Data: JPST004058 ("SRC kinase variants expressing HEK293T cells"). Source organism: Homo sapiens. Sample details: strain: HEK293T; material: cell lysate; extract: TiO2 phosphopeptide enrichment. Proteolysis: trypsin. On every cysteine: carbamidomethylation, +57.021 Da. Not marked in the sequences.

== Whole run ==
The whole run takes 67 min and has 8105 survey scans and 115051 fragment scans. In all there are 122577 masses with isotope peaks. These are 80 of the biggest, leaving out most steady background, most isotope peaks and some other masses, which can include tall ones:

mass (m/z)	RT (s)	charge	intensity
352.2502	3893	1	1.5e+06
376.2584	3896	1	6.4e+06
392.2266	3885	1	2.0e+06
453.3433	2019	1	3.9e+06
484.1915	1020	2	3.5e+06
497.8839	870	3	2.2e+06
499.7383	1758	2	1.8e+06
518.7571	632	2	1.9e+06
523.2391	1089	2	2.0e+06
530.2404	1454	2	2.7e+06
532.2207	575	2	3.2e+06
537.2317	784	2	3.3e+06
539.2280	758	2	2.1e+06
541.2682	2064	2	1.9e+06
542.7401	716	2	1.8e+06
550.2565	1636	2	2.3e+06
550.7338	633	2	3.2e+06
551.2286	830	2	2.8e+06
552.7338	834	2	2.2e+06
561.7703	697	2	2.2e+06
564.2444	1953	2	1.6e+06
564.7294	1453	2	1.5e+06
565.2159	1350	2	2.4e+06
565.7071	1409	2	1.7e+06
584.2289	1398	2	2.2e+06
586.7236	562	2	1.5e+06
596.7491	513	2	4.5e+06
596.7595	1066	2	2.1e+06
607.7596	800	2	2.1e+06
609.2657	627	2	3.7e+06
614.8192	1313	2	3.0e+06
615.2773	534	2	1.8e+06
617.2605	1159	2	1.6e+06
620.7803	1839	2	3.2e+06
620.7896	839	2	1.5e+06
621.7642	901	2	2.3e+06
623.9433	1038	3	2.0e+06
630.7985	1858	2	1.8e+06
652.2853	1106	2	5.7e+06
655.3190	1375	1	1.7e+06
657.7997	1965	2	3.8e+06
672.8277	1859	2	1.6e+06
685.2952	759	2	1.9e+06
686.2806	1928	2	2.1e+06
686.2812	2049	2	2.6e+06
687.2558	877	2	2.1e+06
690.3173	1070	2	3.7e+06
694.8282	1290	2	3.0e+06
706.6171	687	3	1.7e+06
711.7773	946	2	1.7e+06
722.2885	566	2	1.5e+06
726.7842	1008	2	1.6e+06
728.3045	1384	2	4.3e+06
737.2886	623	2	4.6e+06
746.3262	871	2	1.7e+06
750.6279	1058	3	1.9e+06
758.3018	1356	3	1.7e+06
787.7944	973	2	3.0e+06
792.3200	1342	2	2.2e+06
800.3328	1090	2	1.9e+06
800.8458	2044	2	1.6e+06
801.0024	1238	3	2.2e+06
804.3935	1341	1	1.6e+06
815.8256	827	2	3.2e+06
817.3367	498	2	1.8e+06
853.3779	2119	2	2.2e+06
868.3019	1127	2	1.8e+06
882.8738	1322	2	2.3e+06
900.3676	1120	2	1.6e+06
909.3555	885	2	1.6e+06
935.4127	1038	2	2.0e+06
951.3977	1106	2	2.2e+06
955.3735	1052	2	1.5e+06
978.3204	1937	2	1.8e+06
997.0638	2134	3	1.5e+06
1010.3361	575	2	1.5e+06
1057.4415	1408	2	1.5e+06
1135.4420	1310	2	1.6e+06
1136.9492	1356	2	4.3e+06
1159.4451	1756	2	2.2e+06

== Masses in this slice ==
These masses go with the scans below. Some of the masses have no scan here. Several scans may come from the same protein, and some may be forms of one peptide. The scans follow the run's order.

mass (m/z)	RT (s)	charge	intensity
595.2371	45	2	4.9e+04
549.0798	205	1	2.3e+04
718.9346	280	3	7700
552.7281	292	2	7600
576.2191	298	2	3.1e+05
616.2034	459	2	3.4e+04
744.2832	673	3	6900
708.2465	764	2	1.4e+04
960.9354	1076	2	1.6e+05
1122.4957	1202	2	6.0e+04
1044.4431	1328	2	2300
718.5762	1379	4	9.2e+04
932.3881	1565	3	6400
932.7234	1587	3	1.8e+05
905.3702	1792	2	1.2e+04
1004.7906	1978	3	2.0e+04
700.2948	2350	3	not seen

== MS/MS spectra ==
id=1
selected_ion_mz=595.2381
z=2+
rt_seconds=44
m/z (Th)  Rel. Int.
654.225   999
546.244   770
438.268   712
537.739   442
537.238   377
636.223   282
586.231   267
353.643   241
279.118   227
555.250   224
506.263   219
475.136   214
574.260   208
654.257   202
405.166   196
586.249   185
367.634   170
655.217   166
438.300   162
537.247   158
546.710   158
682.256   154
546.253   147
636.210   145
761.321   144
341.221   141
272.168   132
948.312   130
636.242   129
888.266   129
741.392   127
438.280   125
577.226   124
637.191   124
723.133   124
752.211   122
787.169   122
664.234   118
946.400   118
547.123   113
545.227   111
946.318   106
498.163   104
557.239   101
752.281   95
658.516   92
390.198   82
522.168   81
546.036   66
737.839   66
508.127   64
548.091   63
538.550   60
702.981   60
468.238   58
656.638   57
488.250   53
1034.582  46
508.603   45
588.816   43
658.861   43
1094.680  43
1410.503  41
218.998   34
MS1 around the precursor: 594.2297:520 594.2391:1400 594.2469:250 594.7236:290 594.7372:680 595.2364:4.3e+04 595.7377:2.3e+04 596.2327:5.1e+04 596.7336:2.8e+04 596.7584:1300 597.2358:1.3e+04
Sequence: S(+79.97)RSSSS(+79.97)PPPK, probability 20% or SRSS(+79.97)SS(+79.97)PPPK, probability 15% or SRS(+79.97)SSS(+79.97)PPPK, probability 15% or SRSSS(+79.97)S(+79.97)PPPK, probability 5% or none of these, probability 45%
The doubt is over which residue is modified.
Annotated peaks, assuming the first: 341.221 (y3); 438.268 (y4); 498.163 (b4); 546.244 (precursor-98^2+); 586.231 (precursor-18^2+); 654.225 (b6-98); 752.211 (b6); 761.321 (y7-18); 946.318 (b8)

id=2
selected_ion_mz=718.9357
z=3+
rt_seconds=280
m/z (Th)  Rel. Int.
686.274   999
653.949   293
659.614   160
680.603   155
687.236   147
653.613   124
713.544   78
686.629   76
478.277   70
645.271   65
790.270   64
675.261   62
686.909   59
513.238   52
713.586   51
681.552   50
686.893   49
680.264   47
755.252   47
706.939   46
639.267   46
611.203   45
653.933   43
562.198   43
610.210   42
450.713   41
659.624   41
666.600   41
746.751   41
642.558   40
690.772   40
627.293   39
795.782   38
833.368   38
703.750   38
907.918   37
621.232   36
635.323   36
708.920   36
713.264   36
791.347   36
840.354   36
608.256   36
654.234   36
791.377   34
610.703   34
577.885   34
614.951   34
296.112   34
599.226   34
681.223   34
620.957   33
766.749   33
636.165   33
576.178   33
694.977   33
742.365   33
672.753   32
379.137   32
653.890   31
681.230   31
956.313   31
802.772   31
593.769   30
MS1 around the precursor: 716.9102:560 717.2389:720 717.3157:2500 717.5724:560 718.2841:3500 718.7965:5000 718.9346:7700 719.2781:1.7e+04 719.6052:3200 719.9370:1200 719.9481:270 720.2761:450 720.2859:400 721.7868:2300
Sequence: S(+79.97)KT(+79.97)PSRQSHS(+79.97)SSS(+79.97)PHPK, probability 10% or S(+79.97)KT(+79.97)PSRQSHSS(+79.97)SS(+79.97)PHPK, probability 10% or S(+79.97)KT(+79.97)PSRQSHSSS(+79.97)S(+79.97)PHPK, probability 5% or none of these, probability 75%
The doubt is over which residue is modified.
Annotated peaks, assuming the first: 379.137 (b3-98); 478.277 (y4); 562.198 (y9^2+); 645.271 (y5); 686.274 (precursor-98^3+); 713.264 (precursor-17^3+); 746.751 (b12-18^2+); 790.270 (b13-98^2+); 956.313 (b15^2+)

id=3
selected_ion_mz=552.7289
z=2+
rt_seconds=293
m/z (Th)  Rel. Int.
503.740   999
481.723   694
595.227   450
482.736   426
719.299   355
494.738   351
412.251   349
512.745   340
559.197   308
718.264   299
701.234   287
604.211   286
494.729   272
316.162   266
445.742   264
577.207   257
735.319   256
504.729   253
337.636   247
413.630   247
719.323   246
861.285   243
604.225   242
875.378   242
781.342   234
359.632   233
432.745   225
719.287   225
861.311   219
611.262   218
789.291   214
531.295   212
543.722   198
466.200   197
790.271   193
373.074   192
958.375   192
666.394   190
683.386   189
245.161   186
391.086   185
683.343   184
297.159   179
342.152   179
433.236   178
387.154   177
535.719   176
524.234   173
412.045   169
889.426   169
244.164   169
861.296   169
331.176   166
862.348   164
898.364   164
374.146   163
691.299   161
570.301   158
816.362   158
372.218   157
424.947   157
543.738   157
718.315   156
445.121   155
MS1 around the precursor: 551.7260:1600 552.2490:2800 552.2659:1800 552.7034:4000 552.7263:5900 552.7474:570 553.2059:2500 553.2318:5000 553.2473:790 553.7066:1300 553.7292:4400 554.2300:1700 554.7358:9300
Sequence: S(+79.97)RSTT(+79.97)PAPK, probability 45% or S(+79.97)RS(+79.97)TTPAPK, probability 10% or SRS(+79.97)TT(+79.97)PAPK, probability 10% or SRST(+79.97)T(+79.97)PAPK, probability 10% or none of these, probability 25%
The doubt is over which residue is modified.
Annotated peaks, assuming the first: 244.164 (y2); 412.251 (y4); 503.740 (precursor-98^2+); 543.722 (precursor-18^2+); 595.227 (b5-98); 781.342 (y7); 861.285 (b7)

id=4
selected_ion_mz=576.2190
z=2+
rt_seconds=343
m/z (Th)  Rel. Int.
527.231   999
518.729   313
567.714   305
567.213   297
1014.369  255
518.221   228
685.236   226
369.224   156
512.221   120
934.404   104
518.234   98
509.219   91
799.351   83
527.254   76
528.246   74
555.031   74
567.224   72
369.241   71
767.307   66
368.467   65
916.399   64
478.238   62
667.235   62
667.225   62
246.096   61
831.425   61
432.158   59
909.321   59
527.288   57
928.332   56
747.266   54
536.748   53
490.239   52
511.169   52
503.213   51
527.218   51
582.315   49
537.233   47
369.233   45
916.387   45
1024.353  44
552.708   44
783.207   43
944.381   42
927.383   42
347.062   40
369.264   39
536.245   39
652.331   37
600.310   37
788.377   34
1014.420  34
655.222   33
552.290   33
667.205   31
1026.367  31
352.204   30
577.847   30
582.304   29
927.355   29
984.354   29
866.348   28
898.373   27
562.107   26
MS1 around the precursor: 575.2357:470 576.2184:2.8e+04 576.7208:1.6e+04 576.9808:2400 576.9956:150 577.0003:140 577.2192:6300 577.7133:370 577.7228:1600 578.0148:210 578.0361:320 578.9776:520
Sequence: HSCS(+79.97)GSSPPR, probability 65% or HSCSGSS(+79.97)PPR, probability 25%
The doubt is over which residue is modified.
Annotated peaks, assuming the first: 369.224 (y3); 511.169 (b5-98); 527.231 (precursor-98^2+); 567.213 (precursor-18^2+); 567.714 (precursor-18^2+ iso1); 582.304 (y6-18); 600.310 (y6); 685.236 (b7-98); 767.307 (y7); 783.207 (b7); 909.321 (y8-18); 916.399 (y9-98); 1014.369 (y9)

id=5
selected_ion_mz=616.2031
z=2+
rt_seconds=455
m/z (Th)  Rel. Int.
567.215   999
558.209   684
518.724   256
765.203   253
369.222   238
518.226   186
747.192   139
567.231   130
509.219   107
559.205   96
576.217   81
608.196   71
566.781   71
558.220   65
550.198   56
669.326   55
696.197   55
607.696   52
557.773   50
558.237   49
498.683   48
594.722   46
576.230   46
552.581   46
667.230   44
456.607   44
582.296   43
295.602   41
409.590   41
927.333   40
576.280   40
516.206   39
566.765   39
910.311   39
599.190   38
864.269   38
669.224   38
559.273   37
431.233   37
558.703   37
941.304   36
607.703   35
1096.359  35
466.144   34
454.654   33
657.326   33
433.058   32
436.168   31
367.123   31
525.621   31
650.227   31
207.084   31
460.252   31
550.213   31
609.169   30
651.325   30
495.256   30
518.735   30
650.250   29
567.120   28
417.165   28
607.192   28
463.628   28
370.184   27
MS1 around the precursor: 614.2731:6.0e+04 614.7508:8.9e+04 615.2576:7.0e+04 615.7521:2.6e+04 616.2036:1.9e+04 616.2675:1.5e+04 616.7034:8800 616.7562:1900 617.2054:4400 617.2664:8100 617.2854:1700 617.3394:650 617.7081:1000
Sequence: HS(+79.97)CSGSS(+79.97)PPR, probability 80% or HS(+79.97)CSGS(+79.97)SPPR, probability 10%
The doubt is over which residue is modified.
Annotated peaks, assuming the first: 207.084 (b2-98); 367.123 (b3-98); 369.222 (y3); 498.683 (y9-98^2+); 567.215 (precursor-98^2+); 582.296 (y6-98); 607.192 (precursor-18^2+); 607.696 (precursor-17^2+); 608.196 (precursor-17^2+ iso1); 669.326 (y7-98); 765.203 (b7-98); 910.311 (y8-17); 927.333 (y8)

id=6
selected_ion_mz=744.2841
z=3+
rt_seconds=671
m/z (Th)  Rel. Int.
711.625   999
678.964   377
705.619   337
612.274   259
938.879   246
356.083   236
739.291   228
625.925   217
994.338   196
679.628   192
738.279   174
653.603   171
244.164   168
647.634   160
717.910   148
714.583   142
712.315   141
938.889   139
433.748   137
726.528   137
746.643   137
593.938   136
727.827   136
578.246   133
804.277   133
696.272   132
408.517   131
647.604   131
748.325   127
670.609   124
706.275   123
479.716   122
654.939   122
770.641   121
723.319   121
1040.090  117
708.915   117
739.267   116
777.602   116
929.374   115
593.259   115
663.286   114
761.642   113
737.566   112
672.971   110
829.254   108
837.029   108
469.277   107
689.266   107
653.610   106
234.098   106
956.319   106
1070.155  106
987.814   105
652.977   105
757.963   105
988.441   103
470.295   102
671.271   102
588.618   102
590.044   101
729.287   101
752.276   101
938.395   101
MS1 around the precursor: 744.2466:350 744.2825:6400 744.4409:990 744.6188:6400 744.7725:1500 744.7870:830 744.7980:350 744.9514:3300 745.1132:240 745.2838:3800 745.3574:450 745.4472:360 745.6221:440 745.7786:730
Sequence: no confident match

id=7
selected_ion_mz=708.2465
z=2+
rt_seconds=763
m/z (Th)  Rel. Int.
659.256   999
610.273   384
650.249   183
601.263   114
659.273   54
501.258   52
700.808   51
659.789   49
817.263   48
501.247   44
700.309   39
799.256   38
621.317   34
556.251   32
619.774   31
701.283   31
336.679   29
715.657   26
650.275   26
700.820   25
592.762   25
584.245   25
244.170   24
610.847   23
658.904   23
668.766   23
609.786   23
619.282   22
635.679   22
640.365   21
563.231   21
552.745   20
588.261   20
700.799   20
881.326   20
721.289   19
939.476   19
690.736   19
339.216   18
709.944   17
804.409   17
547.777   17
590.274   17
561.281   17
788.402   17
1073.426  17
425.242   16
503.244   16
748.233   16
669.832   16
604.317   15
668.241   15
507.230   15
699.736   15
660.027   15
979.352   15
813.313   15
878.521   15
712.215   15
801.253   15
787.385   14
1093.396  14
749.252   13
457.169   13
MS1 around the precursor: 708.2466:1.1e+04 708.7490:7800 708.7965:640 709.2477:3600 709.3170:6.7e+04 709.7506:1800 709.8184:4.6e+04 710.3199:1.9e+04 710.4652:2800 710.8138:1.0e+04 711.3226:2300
Sequence: no confident match

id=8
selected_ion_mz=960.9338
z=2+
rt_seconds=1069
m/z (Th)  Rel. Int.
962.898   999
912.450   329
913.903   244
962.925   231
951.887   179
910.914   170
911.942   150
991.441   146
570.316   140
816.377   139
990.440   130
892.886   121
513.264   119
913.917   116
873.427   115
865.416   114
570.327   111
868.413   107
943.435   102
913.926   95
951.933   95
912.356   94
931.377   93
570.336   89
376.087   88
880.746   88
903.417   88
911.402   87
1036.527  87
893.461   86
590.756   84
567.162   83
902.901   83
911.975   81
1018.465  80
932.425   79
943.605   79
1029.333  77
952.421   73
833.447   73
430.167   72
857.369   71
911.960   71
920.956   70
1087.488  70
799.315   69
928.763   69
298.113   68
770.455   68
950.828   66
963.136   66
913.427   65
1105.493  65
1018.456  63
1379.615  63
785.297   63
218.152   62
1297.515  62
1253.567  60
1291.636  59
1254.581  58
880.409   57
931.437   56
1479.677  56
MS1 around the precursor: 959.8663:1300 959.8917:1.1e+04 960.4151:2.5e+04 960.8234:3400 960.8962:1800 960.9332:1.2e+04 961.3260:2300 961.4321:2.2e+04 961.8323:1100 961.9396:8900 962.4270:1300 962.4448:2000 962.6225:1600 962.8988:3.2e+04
Sequence: LPQSSSSESSPPS(+79.97)PQPTK, probability 85% or none of these, probability 15%
Annotated peaks: 513.264 (b5); 570.327 (y5); 816.377 (b8); 833.447 (y8-98); 903.417 (b9); 911.942 (precursor-98^2+); 913.427 (y8-18); 931.437 (y8); 951.933 (precursor-18^2+); 952.421 (precursor-17^2+); 990.440 (b10); 991.441 (b10 iso1); 1018.465 (y9); 1087.488 (b11); 1105.493 (y10); 1253.567 (b13-98); 1254.581 (b13-98 iso1)

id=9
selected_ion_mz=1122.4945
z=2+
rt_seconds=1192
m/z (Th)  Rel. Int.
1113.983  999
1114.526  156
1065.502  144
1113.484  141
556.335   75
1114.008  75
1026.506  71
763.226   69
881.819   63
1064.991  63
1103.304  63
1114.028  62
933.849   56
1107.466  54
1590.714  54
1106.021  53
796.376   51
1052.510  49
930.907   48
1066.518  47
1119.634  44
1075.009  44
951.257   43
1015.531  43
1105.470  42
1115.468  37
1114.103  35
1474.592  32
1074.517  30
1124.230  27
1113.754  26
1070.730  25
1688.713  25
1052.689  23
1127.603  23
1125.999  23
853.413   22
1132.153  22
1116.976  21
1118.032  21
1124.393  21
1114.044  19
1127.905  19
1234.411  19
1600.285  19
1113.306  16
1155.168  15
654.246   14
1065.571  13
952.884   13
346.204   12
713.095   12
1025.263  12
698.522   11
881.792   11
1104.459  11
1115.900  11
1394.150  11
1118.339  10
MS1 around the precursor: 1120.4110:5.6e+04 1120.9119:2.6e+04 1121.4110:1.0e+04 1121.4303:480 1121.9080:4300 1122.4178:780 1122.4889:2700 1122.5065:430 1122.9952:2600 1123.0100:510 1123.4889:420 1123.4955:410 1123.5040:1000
Sequence: QGS(+79.97)ITSPQANEQSVT(+79.97)PQRR, probability 20% or QGSITS(+79.97)PQANEQSVT(+79.97)PQRR, probability 15% or QGS(+79.97)ITSPQANEQS(+79.97)VTPQRR, probability 5% or QGSITS(+79.97)PQANEQS(+79.97)VTPQRR, probability 5% or none of these, probability 55%
The doubt is over which residue is modified.
Annotated peaks, assuming the first: 556.335 (y4); 654.246 (b6); 1113.484 (precursor-18^2+); 1113.983 (precursor-17^2+); 1590.714 (y13)

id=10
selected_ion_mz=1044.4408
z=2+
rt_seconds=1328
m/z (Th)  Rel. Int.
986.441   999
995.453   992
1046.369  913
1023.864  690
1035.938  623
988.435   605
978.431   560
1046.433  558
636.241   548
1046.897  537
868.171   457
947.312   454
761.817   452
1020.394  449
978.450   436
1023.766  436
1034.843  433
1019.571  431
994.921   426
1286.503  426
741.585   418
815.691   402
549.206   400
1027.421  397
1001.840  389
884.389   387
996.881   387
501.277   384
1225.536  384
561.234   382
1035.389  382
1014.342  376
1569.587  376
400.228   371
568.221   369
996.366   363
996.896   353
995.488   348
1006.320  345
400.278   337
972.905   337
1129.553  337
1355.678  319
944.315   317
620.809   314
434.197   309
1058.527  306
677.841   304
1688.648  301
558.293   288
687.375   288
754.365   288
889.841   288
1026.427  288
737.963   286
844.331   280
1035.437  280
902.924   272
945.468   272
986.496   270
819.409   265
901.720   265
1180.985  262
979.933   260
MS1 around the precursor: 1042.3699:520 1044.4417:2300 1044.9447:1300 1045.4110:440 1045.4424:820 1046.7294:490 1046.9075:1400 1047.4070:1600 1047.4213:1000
Sequence: QGS(+79.97)ITS(+79.97)PQANEQSVTPQR, probability 50% or QGS(+79.97)IT(+79.97)SPQANEQSVTPQR, probability 35% or QGSIT(+79.97)S(+79.97)PQANEQSVTPQR, probability 15%
The doubt is over which residue is modified.
Annotated peaks, assuming the first: 400.228 (y3); 501.277 (y4); 549.206 (b5-18); 636.241 (b6-98); 677.841 (y12^2+); 687.375 (y6); 819.409 (y15-98^2+); 995.453 (precursor-98^2+); 1035.437 (precursor-18^2+); 1035.938 (precursor-18^2+ iso1); 1046.433 (b10-98); 1129.553 (y10); 1569.587 (b14-18); 1688.648 (b15)

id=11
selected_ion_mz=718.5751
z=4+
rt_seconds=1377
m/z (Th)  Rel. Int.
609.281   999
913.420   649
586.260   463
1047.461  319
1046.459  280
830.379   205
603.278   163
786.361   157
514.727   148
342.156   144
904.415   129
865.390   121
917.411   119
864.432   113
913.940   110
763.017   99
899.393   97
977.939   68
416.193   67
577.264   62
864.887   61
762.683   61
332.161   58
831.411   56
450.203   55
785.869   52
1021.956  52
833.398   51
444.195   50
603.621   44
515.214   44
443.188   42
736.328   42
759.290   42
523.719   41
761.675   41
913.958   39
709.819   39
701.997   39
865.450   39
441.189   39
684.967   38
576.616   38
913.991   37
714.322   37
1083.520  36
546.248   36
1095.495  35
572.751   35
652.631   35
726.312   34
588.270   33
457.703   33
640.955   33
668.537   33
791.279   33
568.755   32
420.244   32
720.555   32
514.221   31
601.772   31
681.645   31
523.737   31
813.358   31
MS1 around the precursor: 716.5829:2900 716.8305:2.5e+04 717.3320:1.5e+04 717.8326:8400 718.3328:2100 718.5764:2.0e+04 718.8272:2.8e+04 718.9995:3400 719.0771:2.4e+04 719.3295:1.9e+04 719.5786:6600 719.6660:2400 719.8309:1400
Sequence: RGEGDAPFSEPGTTSTQRPSS(+79.97)PETATK, probability 55% or RGEGDAPFSEPGTTSTQRPS(+79.97)SPETATK, probability 10% or RGEGDAPFSEPGTTSTQRPSSPET(+79.97)ATK, probability 5% or RGEGDAPFSEPGTTSTQRPSSPETAT(+79.97)K, probability 5% or none of these, probability 25%
The doubt is over which residue is modified.
Annotated peaks, assuming the first: 332.161 (int PFS); 342.156 (b7^2+); 420.244 (y4); 450.203 (b9-18^2+); 514.727 (b10-18^2+); 515.214 (b5); 523.737 (b10^2+); 568.755 (y10-17^2+); 577.264 (y10^2+); 586.260 (b6); 609.281 (y17^3+); 714.322 (precursor-17^4+); 736.328 (b15-18^2+); 762.683 (y21^3+); 763.017 (y21^3+ iso1); 785.869 (y14^2+); 786.361 (y22^3+); 813.358 (b8-17); 830.379 (b8); 864.432 (y17-98^2+); 864.887 (y16^2+); 865.390 (y16^2+ iso1); 899.393 (b9-18); 904.415 (y17-18^2+); 913.420 (y17^2+); 917.411 (b9); 977.939 (y18^2+); 1046.459 (b10); 1047.461 (b10 iso1)

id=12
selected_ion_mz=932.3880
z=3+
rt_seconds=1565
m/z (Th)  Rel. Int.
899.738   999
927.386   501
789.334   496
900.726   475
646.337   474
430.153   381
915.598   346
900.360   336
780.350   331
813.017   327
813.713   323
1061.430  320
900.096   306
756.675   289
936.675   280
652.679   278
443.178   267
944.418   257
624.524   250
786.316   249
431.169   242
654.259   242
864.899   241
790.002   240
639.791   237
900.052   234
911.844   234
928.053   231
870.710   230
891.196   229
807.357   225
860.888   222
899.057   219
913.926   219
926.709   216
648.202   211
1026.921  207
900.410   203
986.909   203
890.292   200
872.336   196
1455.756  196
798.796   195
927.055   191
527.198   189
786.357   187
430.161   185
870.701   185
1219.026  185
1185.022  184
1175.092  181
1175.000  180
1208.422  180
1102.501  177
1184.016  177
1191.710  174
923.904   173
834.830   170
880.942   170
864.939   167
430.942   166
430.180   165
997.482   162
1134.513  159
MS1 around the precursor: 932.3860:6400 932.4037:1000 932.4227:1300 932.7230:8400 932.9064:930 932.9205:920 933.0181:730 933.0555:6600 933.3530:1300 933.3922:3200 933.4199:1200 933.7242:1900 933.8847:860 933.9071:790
Sequence: GEGDAPFS(+79.97)EPGTTSTQRPSS(+79.97)PETATK, probability 20% or GEGDAPFSEPGTTSTQRPS(+79.97)S(+79.97)PETATK, probability 15% or GEGDAPFSEPGTTS(+79.97)TQRPSS(+79.97)PETATK, probability 15% or GEGDAPFSEPGTT(+79.97)STQRPSS(+79.97)PETATK, probability 5% or none of these, probability 45%
The doubt is over which residue is modified.
Annotated peaks, assuming the first: 430.153 (b5); 527.198 (b6); 646.337 (y6); 864.899 (y16^2+); 872.336 (b9-98); 899.738 (precursor-98^3+); 900.360 (y8); 926.709 (precursor-17^3+); 1061.430 (y19^2+); 1134.513 (y21-98^2+); 1175.000 (y21-17^2+); 1219.026 (y22^2+)

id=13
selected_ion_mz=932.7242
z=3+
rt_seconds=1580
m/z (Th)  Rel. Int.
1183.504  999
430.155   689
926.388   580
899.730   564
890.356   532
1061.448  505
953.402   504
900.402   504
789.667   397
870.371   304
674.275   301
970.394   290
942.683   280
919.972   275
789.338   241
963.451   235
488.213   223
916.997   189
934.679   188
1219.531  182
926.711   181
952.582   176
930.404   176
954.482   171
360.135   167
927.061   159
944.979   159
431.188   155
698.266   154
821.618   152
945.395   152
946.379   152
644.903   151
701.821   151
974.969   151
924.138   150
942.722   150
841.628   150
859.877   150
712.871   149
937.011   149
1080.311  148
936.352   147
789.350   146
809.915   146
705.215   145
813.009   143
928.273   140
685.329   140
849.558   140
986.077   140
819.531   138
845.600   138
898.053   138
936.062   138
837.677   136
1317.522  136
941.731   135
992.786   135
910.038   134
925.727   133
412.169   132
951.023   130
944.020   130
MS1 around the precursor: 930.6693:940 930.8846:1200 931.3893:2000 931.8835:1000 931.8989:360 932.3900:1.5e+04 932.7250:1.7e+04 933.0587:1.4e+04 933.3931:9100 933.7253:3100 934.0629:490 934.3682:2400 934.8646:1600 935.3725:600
Sequence: no confident match

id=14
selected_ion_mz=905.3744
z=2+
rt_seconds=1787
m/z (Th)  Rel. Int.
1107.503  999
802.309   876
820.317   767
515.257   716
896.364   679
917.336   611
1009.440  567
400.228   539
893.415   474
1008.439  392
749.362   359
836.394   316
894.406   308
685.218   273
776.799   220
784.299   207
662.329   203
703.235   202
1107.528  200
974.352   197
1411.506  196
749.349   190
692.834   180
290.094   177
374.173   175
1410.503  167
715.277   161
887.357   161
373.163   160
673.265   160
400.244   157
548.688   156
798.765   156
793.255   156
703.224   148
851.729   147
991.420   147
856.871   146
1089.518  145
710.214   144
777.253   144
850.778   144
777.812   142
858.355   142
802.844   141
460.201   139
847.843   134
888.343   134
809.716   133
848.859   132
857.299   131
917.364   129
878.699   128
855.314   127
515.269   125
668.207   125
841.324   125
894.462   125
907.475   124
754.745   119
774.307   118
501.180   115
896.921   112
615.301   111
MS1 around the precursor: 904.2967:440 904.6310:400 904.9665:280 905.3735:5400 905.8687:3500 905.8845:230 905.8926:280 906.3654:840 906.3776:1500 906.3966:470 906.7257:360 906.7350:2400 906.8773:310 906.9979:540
Sequence: GISDSY(+79.97)VDGSSFDPQR, probability 99%
Annotated peaks: 400.228 (y3); 460.201 (b5); 515.257 (y4); 662.329 (y5); 685.218 (b6-18); 703.235 (b6); 749.362 (y6); 774.307 (a7); 776.799 (y13^2+); 784.299 (b7-18); 802.309 (b7); 820.317 (y14^2+); 836.394 (y7); 893.415 (y8); 896.364 (precursor-18^2+); 917.336 (b8); 974.352 (b9); 991.420 (y9-17); 1008.439 (y9); 1107.503 (y10); 1410.503 (b13); 1411.506 (b13 iso1)

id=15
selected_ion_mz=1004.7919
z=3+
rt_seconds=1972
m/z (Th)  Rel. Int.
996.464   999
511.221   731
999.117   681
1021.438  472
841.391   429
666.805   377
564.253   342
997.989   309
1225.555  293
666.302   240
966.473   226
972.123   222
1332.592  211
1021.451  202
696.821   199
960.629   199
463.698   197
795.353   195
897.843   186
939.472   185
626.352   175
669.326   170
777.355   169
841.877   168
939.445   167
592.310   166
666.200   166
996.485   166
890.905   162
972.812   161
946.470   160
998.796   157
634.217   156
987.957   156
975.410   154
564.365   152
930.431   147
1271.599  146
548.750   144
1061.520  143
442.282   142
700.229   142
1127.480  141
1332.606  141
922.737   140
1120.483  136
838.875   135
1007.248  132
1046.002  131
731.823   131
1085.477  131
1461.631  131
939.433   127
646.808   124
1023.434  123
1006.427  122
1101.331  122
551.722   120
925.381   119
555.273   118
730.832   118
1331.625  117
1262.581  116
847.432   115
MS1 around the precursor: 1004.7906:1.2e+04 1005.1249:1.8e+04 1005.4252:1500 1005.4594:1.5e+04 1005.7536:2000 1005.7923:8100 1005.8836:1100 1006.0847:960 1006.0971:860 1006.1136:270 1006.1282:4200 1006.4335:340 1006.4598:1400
Sequence: HGGSPQPLATT(+79.97)PLSQEPVNPPSEAS(+79.97)PTR, probability 55% or HGGS(+79.97)PQPLATTPLSQEPVNPPSEAS(+79.97)PTR, probability 15% or HGGSPQPLATT(+79.97)PLSQEPVNPPS(+79.97)EASPTR, probability 5% or none of these, probability 25%
The doubt is over which residue is modified.
Annotated peaks, assuming the first: 511.221 (y9^2+); 564.253 (b6); 592.310 (int PVNPPS); 666.302 (y12^2+); 666.805 (y12^2+ iso1); 669.326 (b13^2+); 730.832 (y13^2+); 841.391 (b16^2+); 930.431 (b18-18^2+); 939.445 (b18^2+); 946.470 (b10); 972.123 (precursor-98^3+); 987.957 (b19-17^2+); 996.464 (b19^2+); 998.796 (precursor-18^3+); 999.117 (precursor-17^3+); 1021.438 (y9); 1127.480 (b11); 1271.599 (b25-98^2+); 1331.625 (y12)

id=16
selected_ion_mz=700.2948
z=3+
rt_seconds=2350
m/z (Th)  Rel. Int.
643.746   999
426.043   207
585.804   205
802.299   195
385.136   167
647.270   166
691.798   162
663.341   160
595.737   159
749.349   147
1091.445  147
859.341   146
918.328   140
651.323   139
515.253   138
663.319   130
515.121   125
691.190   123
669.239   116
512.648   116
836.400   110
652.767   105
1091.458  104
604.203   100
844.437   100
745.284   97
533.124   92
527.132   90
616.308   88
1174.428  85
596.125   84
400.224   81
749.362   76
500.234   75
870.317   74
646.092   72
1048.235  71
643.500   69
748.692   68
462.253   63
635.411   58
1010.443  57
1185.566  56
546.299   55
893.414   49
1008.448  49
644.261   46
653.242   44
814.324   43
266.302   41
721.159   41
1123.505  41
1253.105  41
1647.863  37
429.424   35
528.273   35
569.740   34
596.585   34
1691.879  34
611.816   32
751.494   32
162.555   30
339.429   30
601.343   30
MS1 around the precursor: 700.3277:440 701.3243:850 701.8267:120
Relative to scan 14, this peptide measures about 289.13 Da heavier. Shared peaks include that scan's y3, y4, y6, y7, y8 and y9. Moved by the same mass: scan 14's b7 to 1091.445 (b10 here).
Sequence: AAFGISDSY(+79.97)VDGSSFDPQR, probability 85% or none of these, probability 15%
Annotated peaks: 400.224 (y3); 515.253 (y4); 749.349 (b8); 749.362 (y6); 836.400 (y7); 893.414 (y8); 1008.448 (y9); 1091.445 (b10)

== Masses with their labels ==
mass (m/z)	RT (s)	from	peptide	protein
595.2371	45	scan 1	S(+79.97)RSSSS(+79.97)PPPK (only a guess)	SRRM2, if the peptide is right
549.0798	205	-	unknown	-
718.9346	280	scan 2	S(+79.97)KT(+79.97)PSRQSHS(+79.97)SSS(+79.97)PHPK (only a guess)	SRRM2, if the peptide is right
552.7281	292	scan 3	S(+79.97)RSTT(+79.97)PAPK (only a guess)	SRRM2, if the peptide is right
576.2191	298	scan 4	HSCS(+79.97)GSSPPR (site uncertain)	SRRM2
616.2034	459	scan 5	HS(+79.97)CSGSS(+79.97)PPR (site uncertain)	SRRM2
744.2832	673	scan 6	unknown	-
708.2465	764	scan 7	unknown	-
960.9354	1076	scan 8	LPQSSSSESSPPS(+79.97)PQPTK	SRRM2
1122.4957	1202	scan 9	QGS(+79.97)ITSPQANEQSVT(+79.97)PQRR (only a guess)	SRRM2, if the peptide is right
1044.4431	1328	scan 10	QGS(+79.97)ITS(+79.97)PQANEQSVTPQR (site uncertain)	SRRM2
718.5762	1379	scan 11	RGEGDAPFSEPGTTSTQRPSS(+79.97)PETATK (uncertain)	SRRM2, if the peptide is right
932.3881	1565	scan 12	GEGDAPFS(+79.97)EPGTTSTQRPSS(+79.97)PETATK (only a guess)	SRRM2, if the peptide is right
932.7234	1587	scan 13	unknown	-
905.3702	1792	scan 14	GISDSY(+79.97)VDGSSFDPQR	SRRM2
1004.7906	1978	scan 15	HGGSPQPLATT(+79.97)PLSQEPVNPPSEAS(+79.97)PTR (uncertain)	SRRM2, if the peptide is right
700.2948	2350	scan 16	AAFGISDSY(+79.97)VDGSSFDPQR	SRRM2

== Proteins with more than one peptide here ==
- Scans 4, 5, 8, 10, 14 and 16: 5 peptides of Serine/arginine repetitive matrix protein 2 (SRRM2, Q9UQ35). These scans cover residues 137-155, 412-429, 852-869 and 889-898 of its 2752 residues. Scans 1, 2, 3, 9, 11, 12 and 15 may belong here too.